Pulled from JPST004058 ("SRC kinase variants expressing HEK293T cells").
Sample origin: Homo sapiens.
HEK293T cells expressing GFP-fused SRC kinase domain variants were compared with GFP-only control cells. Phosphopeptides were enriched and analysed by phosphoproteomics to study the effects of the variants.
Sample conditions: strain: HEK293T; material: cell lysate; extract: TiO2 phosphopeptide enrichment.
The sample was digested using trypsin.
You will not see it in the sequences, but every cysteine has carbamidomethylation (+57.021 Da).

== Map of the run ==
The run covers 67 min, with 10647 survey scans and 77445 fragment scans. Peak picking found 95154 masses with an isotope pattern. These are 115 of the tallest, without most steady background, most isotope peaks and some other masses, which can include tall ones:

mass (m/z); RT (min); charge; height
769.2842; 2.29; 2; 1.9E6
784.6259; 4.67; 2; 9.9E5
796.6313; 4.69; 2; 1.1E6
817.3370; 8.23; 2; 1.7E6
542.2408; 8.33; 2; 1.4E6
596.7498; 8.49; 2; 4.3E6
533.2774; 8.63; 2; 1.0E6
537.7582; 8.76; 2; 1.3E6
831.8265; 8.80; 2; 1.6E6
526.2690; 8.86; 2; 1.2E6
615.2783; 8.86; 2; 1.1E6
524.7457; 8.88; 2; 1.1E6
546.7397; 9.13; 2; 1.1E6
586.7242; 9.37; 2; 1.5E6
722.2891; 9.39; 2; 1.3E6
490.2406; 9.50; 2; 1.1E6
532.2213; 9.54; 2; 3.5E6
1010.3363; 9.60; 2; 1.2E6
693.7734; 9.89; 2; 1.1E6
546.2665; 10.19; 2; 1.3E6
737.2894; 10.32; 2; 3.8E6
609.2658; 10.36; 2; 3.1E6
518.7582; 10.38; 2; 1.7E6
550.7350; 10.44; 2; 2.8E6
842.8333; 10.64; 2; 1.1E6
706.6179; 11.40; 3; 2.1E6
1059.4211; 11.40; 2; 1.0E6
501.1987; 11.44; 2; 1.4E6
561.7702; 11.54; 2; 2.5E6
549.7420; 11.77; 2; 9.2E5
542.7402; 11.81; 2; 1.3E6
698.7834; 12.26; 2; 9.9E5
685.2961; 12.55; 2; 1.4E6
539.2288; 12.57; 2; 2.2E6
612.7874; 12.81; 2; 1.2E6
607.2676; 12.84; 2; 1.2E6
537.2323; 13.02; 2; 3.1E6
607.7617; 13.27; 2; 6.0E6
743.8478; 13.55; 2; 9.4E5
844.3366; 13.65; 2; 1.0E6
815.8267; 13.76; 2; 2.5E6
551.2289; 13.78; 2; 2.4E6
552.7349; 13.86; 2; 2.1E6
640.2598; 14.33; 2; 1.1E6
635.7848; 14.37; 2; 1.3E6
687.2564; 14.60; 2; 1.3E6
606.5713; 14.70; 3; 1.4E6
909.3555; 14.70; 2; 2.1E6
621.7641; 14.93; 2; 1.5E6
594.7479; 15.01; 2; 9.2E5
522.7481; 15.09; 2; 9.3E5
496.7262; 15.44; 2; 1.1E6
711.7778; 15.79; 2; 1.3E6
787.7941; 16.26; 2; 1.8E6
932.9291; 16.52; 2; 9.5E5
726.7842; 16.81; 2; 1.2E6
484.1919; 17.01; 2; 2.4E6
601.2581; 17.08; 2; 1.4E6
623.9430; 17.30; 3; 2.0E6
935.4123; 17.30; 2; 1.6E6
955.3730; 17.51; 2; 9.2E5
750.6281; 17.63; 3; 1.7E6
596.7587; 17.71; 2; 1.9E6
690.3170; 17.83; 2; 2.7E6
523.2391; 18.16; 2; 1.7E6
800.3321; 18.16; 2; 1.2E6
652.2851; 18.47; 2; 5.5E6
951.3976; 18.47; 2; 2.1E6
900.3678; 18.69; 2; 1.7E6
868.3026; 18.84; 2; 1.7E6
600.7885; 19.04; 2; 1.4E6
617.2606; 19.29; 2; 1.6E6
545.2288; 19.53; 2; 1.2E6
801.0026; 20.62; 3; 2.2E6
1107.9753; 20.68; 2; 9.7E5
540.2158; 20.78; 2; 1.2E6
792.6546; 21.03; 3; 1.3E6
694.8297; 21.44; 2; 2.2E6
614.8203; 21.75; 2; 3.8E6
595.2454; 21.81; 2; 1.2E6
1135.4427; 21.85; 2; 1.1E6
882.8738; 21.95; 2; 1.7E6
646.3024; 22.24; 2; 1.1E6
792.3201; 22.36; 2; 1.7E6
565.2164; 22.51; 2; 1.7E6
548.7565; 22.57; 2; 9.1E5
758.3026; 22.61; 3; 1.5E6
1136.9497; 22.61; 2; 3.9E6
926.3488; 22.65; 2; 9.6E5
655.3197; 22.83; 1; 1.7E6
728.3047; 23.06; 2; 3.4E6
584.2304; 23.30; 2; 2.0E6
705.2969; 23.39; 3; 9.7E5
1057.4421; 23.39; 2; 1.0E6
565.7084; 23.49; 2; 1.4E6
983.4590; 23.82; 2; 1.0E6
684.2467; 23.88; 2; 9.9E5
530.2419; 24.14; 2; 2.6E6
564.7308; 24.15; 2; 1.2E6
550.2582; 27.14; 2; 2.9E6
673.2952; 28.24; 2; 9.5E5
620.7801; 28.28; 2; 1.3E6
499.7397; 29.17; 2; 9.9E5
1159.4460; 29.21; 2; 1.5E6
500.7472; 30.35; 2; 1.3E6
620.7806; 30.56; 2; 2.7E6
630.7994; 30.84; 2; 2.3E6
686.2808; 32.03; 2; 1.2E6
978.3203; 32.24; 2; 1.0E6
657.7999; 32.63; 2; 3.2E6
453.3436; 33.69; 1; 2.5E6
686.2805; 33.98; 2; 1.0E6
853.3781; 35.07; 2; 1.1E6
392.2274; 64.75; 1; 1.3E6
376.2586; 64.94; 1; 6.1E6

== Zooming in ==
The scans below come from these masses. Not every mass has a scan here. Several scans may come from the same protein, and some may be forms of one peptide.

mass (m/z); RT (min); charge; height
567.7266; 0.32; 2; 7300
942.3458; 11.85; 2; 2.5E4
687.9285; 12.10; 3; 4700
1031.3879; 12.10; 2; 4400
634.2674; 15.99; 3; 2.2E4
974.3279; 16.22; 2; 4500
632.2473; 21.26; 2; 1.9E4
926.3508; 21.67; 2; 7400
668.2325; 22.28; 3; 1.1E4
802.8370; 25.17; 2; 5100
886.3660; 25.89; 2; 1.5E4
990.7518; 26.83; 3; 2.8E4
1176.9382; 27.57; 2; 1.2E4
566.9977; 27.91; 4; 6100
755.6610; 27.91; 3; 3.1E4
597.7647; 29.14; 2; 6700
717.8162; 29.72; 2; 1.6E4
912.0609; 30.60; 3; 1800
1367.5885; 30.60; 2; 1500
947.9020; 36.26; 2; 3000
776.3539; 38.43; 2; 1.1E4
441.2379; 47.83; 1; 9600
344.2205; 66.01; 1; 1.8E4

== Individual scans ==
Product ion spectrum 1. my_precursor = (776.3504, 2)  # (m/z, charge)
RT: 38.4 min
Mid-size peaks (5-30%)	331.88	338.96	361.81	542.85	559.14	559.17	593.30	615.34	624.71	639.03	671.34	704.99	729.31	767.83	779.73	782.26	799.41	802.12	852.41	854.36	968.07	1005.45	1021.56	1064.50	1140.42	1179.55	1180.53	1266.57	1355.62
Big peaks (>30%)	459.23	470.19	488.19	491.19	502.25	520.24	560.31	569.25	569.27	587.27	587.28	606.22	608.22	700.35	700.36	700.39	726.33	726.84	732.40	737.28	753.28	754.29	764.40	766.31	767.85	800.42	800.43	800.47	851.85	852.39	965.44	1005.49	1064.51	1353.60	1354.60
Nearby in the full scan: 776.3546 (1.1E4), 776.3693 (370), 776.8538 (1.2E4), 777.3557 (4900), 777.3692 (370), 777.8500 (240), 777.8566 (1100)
Peptide: TPSSDVLVFDY[+79.9663]TK (near certain)
Marked peaks: y3 = 491.19 | y4 = 606.22 | y5 = 753.28 | y7 = 965.44 | y8 = 1064.51 | y9 = 1179.55 | y10 = 1266.57 | y11 = 1353.60 | b5 = 488.19 | b6 = 587.27 | b7 = 700.35 | b8 = 799.41 | b5-H2O = 470.19 | b6-H2O = 569.25 | precursor-NH3(2+) = 767.83

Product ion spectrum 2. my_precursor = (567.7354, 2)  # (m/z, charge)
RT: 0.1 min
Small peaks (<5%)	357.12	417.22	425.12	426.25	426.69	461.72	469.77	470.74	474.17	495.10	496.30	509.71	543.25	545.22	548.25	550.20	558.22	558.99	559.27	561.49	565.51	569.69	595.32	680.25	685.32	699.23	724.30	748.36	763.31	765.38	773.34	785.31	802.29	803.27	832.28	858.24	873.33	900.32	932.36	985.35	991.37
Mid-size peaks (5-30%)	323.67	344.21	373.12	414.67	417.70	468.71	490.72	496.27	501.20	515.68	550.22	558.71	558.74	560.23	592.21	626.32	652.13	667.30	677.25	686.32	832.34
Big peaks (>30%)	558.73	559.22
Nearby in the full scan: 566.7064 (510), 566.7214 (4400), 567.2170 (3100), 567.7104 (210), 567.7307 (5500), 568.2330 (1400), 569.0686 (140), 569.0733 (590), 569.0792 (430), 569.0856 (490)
Peptide: QREESY[+79.9663]SR (likely); QREES[+79.9663]YSR (long shot); QREESYS[+79.9663]R (long shot)
The peaks do not settle the modification site.
Marked peaks, taking the likeliest candidate: y4 = 592.21 | b4 = 543.25 | b6 = 873.33 | y6-H2O = 832.28 | precursor-H2O(2+) = 558.73 | precursor-NH3(2+) = 559.22

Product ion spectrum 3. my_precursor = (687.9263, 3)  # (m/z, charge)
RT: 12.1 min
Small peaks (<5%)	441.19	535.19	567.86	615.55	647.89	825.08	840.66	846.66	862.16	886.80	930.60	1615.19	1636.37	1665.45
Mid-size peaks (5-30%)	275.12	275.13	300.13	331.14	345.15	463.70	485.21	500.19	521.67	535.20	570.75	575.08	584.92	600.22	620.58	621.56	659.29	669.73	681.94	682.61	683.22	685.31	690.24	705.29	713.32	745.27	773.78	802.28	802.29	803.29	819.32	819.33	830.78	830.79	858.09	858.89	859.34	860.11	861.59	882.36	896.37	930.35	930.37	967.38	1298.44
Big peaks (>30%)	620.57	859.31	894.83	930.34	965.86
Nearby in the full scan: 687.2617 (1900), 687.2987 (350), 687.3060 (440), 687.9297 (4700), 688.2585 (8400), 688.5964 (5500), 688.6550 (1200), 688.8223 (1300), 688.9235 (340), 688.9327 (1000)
Peptide: MAAAGGGGGGGRY[+79.9663]Y[+79.9663]GGGSEGGR (very likely)
Marked peaks: y14(2+) = 745.27 | y15(2+) = 773.78 | y16(2+) = 802.29 | y17(2+) = 830.79 | y18(2+) = 859.31 | y19(2+) = 894.83 | y20(2+) = 930.35 | y20(3+) = 620.57 | y21(2+) = 965.86 | b4 = 345.15 | b6-H2O = 441.19

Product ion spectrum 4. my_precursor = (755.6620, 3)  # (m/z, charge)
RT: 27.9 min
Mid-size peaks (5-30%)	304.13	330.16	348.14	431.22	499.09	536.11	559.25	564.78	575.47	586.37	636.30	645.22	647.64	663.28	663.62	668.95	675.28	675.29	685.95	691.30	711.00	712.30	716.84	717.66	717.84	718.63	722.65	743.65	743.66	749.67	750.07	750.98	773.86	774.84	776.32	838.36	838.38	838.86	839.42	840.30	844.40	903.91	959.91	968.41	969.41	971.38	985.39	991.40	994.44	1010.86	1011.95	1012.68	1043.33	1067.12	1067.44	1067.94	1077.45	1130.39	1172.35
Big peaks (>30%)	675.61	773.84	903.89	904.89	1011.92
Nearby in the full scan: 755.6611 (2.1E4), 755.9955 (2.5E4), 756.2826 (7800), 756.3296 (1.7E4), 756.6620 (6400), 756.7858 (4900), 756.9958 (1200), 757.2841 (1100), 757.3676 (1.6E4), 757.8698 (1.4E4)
Peptide: LESEMEDAY[+79.9663]HEHQANLLR (very likely)
Marked peaks: y5 = 586.37 | y12(2+) = 773.84 | y13(2+) = 838.36 | y14(2+) = 903.89 | y15(2+) = 968.41 | y16(2+) = 1011.92 | b3 = 330.16 | b13(2+) = 840.30 | y15-NH3(2+) = 959.91 | y17-H2O(2+) = 1067.44 | y17-NH3(2+) = 1067.94 | b9-H2O = 1130.39 | y13(2+) iso1 = 838.86

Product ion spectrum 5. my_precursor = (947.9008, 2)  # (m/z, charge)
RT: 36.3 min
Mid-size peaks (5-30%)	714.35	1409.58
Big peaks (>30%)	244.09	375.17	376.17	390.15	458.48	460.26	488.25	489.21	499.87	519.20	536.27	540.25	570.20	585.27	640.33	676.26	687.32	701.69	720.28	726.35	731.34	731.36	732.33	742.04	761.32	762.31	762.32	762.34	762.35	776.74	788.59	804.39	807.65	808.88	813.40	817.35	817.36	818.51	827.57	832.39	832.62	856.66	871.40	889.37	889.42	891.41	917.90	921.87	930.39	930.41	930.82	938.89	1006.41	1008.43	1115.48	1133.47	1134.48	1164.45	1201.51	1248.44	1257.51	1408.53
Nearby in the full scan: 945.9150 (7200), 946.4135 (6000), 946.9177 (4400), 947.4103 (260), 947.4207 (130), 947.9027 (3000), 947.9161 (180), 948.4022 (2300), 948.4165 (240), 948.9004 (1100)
Peptide: TCLLNETGDEPFQY[+79.9663]K (near certain)
Marked peaks: y5 = 762.32 | y7 = 1006.41 | y9 = 1164.45 | y13(2+) = 817.36 | b3 = 375.17 | b4 = 488.25 | b6 = 731.34 | b7 = 832.39 | b8 = 889.42 | b10 = 1133.47 | b5-NH3 = 585.27 | b8-H2O = 871.40 | b10-H2O = 1115.48 | a4 = 460.26 | a7 = 804.39 | precursor-H2O(2+) = 938.89

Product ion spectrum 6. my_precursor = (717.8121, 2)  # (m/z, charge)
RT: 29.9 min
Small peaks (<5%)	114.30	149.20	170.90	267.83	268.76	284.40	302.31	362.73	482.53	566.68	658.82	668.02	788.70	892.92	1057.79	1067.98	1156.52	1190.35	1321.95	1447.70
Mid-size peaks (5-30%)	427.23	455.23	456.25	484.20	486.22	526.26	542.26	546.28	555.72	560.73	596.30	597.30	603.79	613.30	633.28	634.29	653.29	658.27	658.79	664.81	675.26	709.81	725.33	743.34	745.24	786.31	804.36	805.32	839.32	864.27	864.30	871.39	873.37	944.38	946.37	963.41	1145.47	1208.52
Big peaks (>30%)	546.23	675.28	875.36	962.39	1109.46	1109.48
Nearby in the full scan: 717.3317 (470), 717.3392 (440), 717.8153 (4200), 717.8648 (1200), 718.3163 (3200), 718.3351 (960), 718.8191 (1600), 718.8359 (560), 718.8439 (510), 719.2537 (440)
Peptide: EPVFSAEEGY[+79.9663]VK (near certain)
Marked peaks: y4 = 546.23 | y5 = 675.28 | y7 = 875.36 | y8 = 962.39 | y9 = 1109.46 | y10 = 1208.52 | y11(2+) = 653.29 | y6-H2O = 786.31 | y8-H2O = 944.38 | b4-H2O = 455.23 | b5-H2O = 542.26 | b6-H2O = 613.30 | b8-H2O = 871.39

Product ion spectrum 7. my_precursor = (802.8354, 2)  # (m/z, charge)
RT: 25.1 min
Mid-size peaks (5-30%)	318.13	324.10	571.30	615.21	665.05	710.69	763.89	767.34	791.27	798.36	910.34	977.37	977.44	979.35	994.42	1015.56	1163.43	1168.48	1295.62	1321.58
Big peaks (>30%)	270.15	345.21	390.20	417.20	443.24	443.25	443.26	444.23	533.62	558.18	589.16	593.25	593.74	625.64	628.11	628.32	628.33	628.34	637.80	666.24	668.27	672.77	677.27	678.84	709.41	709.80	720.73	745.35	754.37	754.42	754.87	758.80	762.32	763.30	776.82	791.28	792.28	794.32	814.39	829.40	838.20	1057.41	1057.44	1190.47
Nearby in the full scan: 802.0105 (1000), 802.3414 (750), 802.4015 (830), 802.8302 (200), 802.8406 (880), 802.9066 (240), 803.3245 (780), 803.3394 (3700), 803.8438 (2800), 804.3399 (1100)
Peptide: AYGQQY[+79.9663]WGQPGNR (near certain)
Marked peaks: y4 = 443.24 | y5 = 571.30 | y6 = 628.32 | y7 = 814.39 | y8 = 1057.44 | y9(2+) = 593.25 | b6 = 791.27 | b7 = 977.37 | y11-NH3(2+) = 677.27 | y12-NH3(2+) = 758.80 | precursor-NH3(2+) = 794.32 | internal QY[+79.9663]W = 558.18

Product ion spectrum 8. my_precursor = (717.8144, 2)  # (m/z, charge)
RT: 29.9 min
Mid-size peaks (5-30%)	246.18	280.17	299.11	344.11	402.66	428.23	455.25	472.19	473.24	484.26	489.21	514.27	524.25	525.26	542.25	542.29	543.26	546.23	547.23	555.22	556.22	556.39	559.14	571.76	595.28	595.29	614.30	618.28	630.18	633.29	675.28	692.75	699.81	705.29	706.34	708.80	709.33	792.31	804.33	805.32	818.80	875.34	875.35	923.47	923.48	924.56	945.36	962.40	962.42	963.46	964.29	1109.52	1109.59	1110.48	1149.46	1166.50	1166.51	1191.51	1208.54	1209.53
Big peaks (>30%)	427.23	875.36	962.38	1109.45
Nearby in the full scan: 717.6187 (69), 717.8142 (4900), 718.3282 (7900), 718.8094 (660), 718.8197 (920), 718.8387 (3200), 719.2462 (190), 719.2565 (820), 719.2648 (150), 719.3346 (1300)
The same precursor as scan 6 and at about the same time. The peaks in common include that scan's y4, y5, y7, y8, y9 and y10.
Peptide: EPVFSAEEGY[+79.9663]VK (near certain)
Marked peaks: y2 = 246.18 | y3 = 489.21 | y4 = 546.23 | y5 = 675.28 | y6 = 804.33 | y6(2+) = 402.66 | y7 = 875.35 | y8 = 962.38 | y9 = 1109.45 | y9(2+) = 555.22 | y10 = 1208.54 | b4 = 473.24 | y3-NH3 = 472.19 | y8-NH3 = 945.36 | y10-NH3 = 1191.51 | b5-H2O = 542.25 | precursor-H2O(2+) = 708.80 | internal EEGY[+79.9663] = 559.14

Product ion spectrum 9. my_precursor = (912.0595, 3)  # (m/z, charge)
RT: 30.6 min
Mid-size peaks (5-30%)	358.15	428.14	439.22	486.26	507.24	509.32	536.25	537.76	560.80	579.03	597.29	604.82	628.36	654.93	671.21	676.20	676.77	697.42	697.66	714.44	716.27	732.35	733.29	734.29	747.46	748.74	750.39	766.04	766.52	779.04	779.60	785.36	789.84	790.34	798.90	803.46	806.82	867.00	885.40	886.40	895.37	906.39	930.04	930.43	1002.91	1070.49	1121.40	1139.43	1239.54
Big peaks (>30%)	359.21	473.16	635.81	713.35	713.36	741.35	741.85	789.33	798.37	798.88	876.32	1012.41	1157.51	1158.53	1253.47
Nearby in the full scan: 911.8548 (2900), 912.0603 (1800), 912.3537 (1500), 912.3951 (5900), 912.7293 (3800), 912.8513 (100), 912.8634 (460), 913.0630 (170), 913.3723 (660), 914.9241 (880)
Peptide: NDQDTWDYTNPNLSGQGDPGSNPNK (very likely)
Marked peaks: y7 = 713.36 | y9 = 885.40 | y10(2+) = 507.24 | y11 = 1070.49 | y12 = 1157.51 | y13(2+) = 635.81 | y15(2+) = 741.35 | y16(2+) = 798.37 | y18(2+) = 930.43 | b4 = 473.16 | b9 = 1139.43 | b10 = 1253.47 | y15-H2O(2+) = 732.35 | b9-H2O = 1121.40 | precursor-NH3(3+) = 906.39 | y16(2+) iso1 = 798.88 | y9 iso1 = 886.40

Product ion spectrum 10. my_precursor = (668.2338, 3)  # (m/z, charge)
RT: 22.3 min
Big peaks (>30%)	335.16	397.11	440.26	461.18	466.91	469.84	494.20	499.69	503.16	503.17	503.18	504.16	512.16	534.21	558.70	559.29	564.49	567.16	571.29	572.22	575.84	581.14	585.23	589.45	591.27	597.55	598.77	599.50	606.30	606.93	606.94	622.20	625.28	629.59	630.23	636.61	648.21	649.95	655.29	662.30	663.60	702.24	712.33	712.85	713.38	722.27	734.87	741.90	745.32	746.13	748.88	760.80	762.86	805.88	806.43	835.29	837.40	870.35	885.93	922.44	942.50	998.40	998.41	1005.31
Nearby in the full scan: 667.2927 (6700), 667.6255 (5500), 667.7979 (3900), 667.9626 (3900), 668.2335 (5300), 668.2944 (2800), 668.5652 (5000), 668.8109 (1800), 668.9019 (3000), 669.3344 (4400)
Peptide: no confident match

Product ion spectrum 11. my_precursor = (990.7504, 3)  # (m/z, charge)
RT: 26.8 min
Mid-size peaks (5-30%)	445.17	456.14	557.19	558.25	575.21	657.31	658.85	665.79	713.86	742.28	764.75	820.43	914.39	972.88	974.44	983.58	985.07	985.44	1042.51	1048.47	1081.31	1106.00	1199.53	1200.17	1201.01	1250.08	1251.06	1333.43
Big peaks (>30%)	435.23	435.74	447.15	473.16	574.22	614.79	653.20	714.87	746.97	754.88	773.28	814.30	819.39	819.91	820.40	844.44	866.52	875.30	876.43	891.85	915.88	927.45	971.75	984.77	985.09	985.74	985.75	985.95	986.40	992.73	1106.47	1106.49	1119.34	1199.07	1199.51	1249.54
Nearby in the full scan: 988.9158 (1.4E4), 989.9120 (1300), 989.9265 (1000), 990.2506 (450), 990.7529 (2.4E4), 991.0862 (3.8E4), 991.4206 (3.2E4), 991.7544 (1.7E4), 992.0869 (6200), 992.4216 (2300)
Peptide: NDQDTWDY[+79.9663]TNPNLSGQGDPGSNPNKR (very likely)
Marked peaks: y8(2+) = 435.23 | y13(2+) = 657.31 | y14(2+) = 713.86 | y16(2+) = 819.39 | y17(2+) = 876.43 | y19(2+) = 1048.47 | y22(2+) = 1249.54 | y24(3+) = 914.39 | b4 = 473.16 | b7 = 875.30 | b10 = 1333.43 | b4-NH3 = 456.14 | b5-NH3 = 557.19 | b6-H2O = 742.28 | a4 = 445.17 | precursor-NH3(3+) = 985.07

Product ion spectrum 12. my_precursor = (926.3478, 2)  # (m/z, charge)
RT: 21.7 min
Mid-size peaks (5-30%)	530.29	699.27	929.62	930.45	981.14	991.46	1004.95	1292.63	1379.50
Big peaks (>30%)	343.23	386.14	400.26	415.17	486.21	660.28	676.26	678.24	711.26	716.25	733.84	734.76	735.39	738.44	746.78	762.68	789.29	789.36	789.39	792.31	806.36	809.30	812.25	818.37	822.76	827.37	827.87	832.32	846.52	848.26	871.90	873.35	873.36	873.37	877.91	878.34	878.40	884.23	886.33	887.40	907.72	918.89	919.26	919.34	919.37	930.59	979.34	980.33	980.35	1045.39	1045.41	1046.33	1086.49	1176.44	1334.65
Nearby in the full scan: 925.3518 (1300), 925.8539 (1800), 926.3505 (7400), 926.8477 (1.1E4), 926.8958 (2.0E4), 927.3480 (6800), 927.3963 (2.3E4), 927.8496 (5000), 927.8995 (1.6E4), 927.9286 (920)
Peptide: MGGGGAMNMGDPY[+79.9663]GSGGQK (very likely)
Marked peaks: y8 = 873.35 | y10 = 1045.39 | y11 = 1176.44 | y13(2+) = 711.26 | y14(2+) = 746.78 | y17(2+) = 832.32 | b8 = 676.26 | b11 = 979.34 | b9-H2O = 789.29

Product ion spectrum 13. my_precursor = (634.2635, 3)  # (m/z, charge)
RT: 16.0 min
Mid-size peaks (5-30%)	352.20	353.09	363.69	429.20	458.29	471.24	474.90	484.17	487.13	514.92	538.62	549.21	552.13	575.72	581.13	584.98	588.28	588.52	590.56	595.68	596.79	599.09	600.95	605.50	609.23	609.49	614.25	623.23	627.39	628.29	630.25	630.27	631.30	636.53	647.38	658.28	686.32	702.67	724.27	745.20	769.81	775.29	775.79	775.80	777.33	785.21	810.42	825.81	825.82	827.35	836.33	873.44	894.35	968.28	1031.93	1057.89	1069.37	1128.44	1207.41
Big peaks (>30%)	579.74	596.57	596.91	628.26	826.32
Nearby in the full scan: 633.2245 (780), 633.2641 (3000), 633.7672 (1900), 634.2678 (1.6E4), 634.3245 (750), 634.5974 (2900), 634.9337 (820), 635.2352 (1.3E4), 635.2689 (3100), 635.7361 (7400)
Peptide: IHTGERPY[+79.9663]ECDVCGK (very likely)
Marked peaks: y9 = 1207.41 | y12(2+) = 775.29 | y13(2+) = 825.82 | y14(2+) = 894.35 | y14(3+) = 596.57 | b3 = 352.20 | precursor-H2O(3+) = 628.26 | y14(3+) iso1 = 596.91 | y12(2+) iso1 = 775.79

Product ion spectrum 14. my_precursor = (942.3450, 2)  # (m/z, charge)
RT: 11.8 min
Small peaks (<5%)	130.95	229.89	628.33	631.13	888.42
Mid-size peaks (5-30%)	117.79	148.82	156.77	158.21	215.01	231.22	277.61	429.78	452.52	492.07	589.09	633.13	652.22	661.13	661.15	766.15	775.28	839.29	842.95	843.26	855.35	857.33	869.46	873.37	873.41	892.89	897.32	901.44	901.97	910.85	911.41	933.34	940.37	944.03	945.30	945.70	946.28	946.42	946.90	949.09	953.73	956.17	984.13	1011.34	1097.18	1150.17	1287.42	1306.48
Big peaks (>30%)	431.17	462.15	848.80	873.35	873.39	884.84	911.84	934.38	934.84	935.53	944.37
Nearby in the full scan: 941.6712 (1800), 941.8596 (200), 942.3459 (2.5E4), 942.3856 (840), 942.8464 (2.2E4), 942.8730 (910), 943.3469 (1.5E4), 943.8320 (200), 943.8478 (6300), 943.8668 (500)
Peptide: MGGGGAM[+15.9949]NM[+15.9949]GDPY[+79.9663]GSGGQK (toss-up)
Marked peaks: y8 = 873.35 | y12 = 1306.48 | b6 = 431.17 | b9 = 839.29 | b11 = 1011.34 | y8-H2O = 855.35 | b13-CH4SO = 1287.42 | precursor-H2O(2+) = 933.34

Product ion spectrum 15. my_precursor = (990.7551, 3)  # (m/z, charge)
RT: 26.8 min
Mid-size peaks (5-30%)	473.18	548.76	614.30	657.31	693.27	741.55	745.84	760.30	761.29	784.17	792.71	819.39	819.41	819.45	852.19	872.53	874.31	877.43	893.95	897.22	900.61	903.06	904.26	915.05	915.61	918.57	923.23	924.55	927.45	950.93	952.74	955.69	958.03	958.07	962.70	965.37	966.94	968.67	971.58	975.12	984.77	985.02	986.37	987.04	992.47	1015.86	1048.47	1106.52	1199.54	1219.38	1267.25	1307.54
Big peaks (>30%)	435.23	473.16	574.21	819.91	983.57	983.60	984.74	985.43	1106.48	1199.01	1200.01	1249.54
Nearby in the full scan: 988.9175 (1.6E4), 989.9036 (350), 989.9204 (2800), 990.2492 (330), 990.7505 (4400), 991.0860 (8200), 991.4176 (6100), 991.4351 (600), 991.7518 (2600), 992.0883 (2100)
The same precursor as scan 11 and at about the same time. The peaks in common include that scan's b4, y8(2+), y13(2+), y16(2+), y19(2+) and y22(2+).
Peptide: NDQDTWDY[+79.9663]TNPNLSGQGDPGSNPNKR (very likely)
Marked peaks: y8(2+) = 435.23 | y13(2+) = 657.31 | y16(2+) = 819.41 | y19(2+) = 1048.47 | y21(2+) = 1199.01 | y22(2+) = 1249.54 | y25(3+) = 952.74 | b4 = 473.16 | b5 = 574.21 | b6 = 760.30 | b9 = 1219.38 | precursor-H3PO4(3+) = 958.07 | precursor-H2O(3+) = 984.74

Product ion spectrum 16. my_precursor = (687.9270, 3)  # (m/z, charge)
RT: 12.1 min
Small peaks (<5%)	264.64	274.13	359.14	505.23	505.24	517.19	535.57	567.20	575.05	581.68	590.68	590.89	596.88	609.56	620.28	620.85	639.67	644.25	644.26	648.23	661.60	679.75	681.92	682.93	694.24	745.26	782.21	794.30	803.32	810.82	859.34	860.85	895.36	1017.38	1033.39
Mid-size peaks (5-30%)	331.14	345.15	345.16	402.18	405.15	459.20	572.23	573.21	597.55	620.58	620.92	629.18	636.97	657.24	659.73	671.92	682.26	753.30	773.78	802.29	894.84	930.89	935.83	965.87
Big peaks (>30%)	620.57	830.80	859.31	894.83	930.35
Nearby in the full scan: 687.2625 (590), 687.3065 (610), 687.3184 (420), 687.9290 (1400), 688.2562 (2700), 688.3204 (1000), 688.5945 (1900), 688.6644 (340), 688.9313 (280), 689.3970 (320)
Same precursor as scan 3 and at about the same time. The peaks in common include that scan's y15(2+), y16(2+), y17(2+), y18(2+), y19(2+), y20(2+), y20(3+) and y21(2+).
Peptide: MAAAGGGGGGGRY[+79.9663]Y[+79.9663]GGGSEGGR (near certain)
Marked peaks: y5 = 505.24 | y10(2+) = 581.68 | y11(2+) = 659.73 | y14(2+) = 745.26 | y15(2+) = 773.78 | y16(2+) = 802.29 | y17(2+) = 830.80 | y18(2+) = 859.31 | y19(2+) = 894.83 | y20(2+) = 930.35 | y20(3+) = 620.57 | y21(2+) = 965.87 | y21(3+) = 644.25 | b4 = 345.16 | b5 = 402.18 | b6 = 459.20 | b13(2+) = 572.23 | b21-NH3(2+) = 935.83 | precursor-H2O(3+) = 681.92 | precursor-NH3(3+) = 682.26

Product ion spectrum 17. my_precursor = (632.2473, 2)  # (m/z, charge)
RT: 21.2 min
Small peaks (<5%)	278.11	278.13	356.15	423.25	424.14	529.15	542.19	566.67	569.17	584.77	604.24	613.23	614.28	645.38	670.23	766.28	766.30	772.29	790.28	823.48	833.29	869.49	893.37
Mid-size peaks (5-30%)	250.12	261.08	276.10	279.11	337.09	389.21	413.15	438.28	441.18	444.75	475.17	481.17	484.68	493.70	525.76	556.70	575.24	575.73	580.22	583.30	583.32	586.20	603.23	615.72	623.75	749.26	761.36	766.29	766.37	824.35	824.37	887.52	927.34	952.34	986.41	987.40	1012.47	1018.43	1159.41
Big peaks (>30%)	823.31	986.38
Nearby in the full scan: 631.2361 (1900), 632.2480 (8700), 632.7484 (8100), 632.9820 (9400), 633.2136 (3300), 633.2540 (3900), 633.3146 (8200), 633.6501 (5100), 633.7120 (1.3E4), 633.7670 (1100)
Peptide: NYYGYQGY[+79.9663]R (near certain)
Marked peaks: y3 = 475.17 | y4 = 603.23 | y5 = 766.29 | y6 = 823.31 | y7 = 986.38 | y7(2+) = 493.70 | b3 = 441.18 | y4-NH3 = 586.20 | y5-NH3 = 749.26 | b2-NH3 = 261.08 | b4-NH3 = 481.17 | b6-NH3 = 772.29 | a2 = 250.12

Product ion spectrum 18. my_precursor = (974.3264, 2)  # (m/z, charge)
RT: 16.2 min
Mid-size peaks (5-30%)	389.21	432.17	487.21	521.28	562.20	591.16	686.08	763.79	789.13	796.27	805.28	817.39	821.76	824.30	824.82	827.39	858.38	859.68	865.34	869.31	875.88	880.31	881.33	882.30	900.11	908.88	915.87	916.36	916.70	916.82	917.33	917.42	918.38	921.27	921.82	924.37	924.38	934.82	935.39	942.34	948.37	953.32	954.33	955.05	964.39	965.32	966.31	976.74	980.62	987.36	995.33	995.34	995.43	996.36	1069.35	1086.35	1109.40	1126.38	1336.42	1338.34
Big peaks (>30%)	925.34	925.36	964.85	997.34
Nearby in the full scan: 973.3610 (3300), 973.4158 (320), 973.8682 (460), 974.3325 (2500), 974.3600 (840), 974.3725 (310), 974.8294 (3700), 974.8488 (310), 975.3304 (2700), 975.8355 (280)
Peptide: MGGGGAMNM[+15.9949]GDPY[+79.9663]GS[+79.9663]GGQK (long shot); MGGGGAM[+15.9949]NMGDPY[+79.9663]GS[+79.9663]GGQK (long shot); M[+15.9949]GGGGAMNMGDPY[+79.9663]GS[+79.9663]GGQK (long shot)
The peaks do not settle the modification site.
Marked peaks, taking the likeliest candidate: y4 = 389.21 | y8 = 953.32 | b7 = 562.20 | b10 = 880.31 | b11 = 995.33 | b9-H2O = 805.28 | precursor-H3PO4(2+) = 925.34 | precursor-H2O(2+) = 965.32

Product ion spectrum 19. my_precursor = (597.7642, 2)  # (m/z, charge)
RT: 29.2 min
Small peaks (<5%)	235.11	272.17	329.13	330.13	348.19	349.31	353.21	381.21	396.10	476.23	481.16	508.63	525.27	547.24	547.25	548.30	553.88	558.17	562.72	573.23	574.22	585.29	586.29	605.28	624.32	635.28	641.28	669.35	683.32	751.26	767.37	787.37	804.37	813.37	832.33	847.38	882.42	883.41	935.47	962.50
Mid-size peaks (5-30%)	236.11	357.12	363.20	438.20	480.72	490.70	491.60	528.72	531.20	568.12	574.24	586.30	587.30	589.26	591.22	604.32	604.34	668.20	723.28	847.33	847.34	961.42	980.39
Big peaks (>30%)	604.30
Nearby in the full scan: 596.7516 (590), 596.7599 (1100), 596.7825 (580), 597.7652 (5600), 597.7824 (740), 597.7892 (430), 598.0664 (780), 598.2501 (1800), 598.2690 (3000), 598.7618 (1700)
Peptide: SFLY[+79.9663]PGSSTR (very likely)
Marked peaks: y3 = 363.20 | y6 = 604.30 | y7 = 847.33 | y8(2+) = 480.72 | b2 = 235.11 | b3 = 348.19 | b4 = 591.22 | b7 = 832.33 | y6-H2O = 586.29

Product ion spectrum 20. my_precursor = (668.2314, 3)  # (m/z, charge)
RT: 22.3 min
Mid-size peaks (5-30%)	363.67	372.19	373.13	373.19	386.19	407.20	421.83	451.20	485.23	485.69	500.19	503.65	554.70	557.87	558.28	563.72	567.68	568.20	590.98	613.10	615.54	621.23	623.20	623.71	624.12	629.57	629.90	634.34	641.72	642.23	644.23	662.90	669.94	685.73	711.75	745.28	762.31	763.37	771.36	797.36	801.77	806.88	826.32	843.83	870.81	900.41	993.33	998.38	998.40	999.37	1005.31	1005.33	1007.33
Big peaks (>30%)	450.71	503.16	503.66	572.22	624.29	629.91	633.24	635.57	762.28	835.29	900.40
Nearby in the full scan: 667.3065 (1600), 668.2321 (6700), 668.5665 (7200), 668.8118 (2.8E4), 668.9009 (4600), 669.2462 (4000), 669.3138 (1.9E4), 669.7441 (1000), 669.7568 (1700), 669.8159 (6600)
Peptide: FAQHGT[+79.9663]FEY[+79.9663]EY[+79.9663]SQR (likely)
Marked peaks: y4 = 633.24 | y5 = 762.28 | y6 = 1005.31 | y6(2+) = 503.16 | y7(2+) = 567.68 | b8 = 998.38 | b10(2+) = 685.73 | y3-NH3 = 373.19 | y5-NH3(2+) = 373.13 | b6-H3PO4 = 624.29 | b7-H3PO4 = 771.36 | b7-H3PO4(2+) = 386.19 | b8-H3PO4 = 900.40 | b8-H3PO4(2+) = 450.71 | b9-H3PO4(2+) = 572.22 | b12-H3PO4(2+) = 801.77 | precursor-H3PO4(3+) = 635.57 | y6(2+) iso1 = 503.66

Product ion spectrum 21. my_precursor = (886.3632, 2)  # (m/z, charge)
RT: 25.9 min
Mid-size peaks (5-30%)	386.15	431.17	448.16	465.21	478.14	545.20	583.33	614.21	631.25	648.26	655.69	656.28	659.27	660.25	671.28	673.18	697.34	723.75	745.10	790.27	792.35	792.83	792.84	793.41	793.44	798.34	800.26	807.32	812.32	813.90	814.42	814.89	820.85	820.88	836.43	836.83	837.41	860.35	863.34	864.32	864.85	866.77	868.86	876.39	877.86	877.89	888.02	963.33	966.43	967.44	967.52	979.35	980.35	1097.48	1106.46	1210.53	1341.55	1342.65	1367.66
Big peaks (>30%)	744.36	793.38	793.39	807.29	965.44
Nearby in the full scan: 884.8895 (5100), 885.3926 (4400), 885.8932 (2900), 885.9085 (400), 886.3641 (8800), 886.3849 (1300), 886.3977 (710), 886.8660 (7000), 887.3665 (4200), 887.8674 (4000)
Against scan 12, this peptide measures about 79.97 Da lighter. Recurring here: scan 12's b11. Shifted by that mass, divided by the ion's charge: scan 12's y8 to 793.39, y10 to 965.44, y13(2+) to 671.28, y17(2+) to 792.35.
Peptide: MGGGGAMNMGDPYGSGGQK (very likely)
Marked peaks: y8 = 793.39 | y10 = 965.44 | y12 = 1210.53 | y13 = 1341.55 | y13(2+) = 671.28 | y17(2+) = 792.35 | y18(2+) = 820.85 | b6 = 431.17 | b9 = 807.29 | b10 = 864.32 | b11 = 979.35 | y18-NH3(2+) = 812.32 | b9-NH3 = 790.27 | precursor-NH3(2+) = 877.86

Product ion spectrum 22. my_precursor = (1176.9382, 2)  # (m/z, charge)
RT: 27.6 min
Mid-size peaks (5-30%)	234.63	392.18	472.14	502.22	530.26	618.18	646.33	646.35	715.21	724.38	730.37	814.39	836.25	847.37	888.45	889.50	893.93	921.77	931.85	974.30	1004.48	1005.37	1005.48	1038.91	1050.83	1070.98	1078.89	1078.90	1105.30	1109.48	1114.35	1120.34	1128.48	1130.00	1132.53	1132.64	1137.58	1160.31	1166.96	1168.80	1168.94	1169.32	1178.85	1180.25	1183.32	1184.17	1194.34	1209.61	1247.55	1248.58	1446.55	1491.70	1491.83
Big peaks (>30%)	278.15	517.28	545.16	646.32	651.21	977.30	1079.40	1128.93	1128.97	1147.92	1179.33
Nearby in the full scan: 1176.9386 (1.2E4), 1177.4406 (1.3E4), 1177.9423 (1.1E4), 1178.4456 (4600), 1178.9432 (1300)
Peptide: EEDDEDEDEDEDEIEPAAMK (very likely)
Marked peaks: y2 = 278.15 | y5 = 517.28 | y6 = 646.33 | y8 = 888.45 | y10 = 1132.53 | y11 = 1247.55 | b5 = 618.18 | b8 = 977.30 | b6-H2O = 715.21

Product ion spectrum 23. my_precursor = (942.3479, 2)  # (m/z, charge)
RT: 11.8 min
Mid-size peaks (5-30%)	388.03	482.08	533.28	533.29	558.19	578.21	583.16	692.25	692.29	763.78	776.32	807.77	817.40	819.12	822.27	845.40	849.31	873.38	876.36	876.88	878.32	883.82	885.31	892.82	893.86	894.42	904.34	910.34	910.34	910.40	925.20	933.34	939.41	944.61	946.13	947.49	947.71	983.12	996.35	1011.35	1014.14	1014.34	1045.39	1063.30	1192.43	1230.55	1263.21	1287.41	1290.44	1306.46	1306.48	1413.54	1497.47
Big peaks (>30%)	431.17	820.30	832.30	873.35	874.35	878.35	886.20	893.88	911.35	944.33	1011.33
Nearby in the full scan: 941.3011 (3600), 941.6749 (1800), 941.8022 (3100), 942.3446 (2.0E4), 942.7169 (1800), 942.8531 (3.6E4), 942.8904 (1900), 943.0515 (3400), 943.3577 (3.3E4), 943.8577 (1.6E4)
Relative to scan 12, the neutral mass is about 32.00 Da heavier. The peaks in common include scan 12's y8 and y10. Shifted by that mass: scan 12's b11 to 1011.33.
Peptide: MGGGGAM[+15.9949]NM[+15.9949]GDPY[+79.9663]GSGGQK (very likely)
Marked peaks: y6 = 533.28 | y8 = 873.35 | y10 = 1045.39 | y11 = 1192.43 | y12 = 1306.48 | b6 = 431.17 | b7 = 578.21 | b8 = 692.25 | b11 = 1011.33 | b9-NH3 = 822.27 | b10-CH4SO = 832.30 | b13-CH4SO = 1287.41 | precursor-CH4SO(2+) = 910.34 | precursor-H2O(2+) = 933.34

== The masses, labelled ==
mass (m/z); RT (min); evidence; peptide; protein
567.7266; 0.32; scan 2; QREESY[+79.9663]SR (uncertain); SFPQ, if the peptide is right
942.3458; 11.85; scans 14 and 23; MGGGGAM[+15.9949]NM[+15.9949]GDPY[+79.9663]GSGGQK; SFPQ
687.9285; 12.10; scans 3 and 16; MAAAGGGGGGGRY[+79.9663]Y[+79.9663]GGGSEGGR; HNRNPL
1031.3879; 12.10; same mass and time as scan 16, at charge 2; MAAAGGGGGGGRY[+79.9663]Y[+79.9663]GGGSEGGR; HNRNPL
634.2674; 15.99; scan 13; IHTGERPY[+79.9663]ECDVCGK; ZFP62
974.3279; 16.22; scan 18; MGGGGAMNM[+15.9949]GDPY[+79.9663]GS[+79.9663]GGQK (only a guess); SFPQ, if the peptide is right
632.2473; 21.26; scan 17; NYYGYQGY[+79.9663]R; HNRNPUL2
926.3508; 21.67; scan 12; MGGGGAMNMGDPY[+79.9663]GSGGQK; SFPQ
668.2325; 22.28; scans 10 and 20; FAQHGT[+79.9663]FEY[+79.9663]EY[+79.9663]SQR (uncertain); SFPQ, if the peptide is right
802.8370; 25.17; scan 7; AYGQQY[+79.9663]WGQPGNR; HNRNPUL2
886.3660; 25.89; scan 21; MGGGGAMNMGDPYGSGGQK; SFPQ
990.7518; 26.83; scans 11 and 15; NDQDTWDY[+79.9663]TNPNLSGQGDPGSNPNKR; HNRNPL
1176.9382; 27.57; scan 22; EEDDEDEDEDEDEIEPAAMK; NCL
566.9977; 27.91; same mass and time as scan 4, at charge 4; LESEMEDAY[+79.9663]HEHQANLLR; SFPQ
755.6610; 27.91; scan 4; LESEMEDAY[+79.9663]HEHQANLLR; SFPQ
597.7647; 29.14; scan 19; SFLY[+79.9663]PGSSTR; DTL
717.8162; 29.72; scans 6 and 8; EPVFSAEEGY[+79.9663]VK; EML1
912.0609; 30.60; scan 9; NDQDTWDYTNPNLSGQGDPGSNPNK; HNRNPL
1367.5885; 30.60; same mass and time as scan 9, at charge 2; NDQDTWDYTNPNLSGQGDPGSNPNK; HNRNPL
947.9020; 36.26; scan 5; TCLLNETGDEPFQY[+79.9663]K; GLUL
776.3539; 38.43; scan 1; TPSSDVLVFDY[+79.9663]TK; RBBP7 (or a close relative)
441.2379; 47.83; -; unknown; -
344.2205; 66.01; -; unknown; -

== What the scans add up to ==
- Scans 3, 9, 11, 15 and 16: 3 peptides of Heterogeneous nuclear ribonucleoprotein L (HNRNPL, P14866). These scans cover residues 35-56 and 278-303 of its 589 residues.
- Scans 4, 12, 21 and 23: 2 peptides of Splicing factor, proline- and glutamine-rich (SFPQ, P23246). These scans cover residues 519-536 and 612-630 of its 707 residues. Scans 2, 14, 18 and 20 may belong here too.
- Scans 7 and 17: 2 peptides of Heterogeneous nuclear ribonucleoprotein U-like protein 2 (HNRNPUL2, Q1KMD3). These scans cover residues 672-684 and 739-747 of its 747 residues.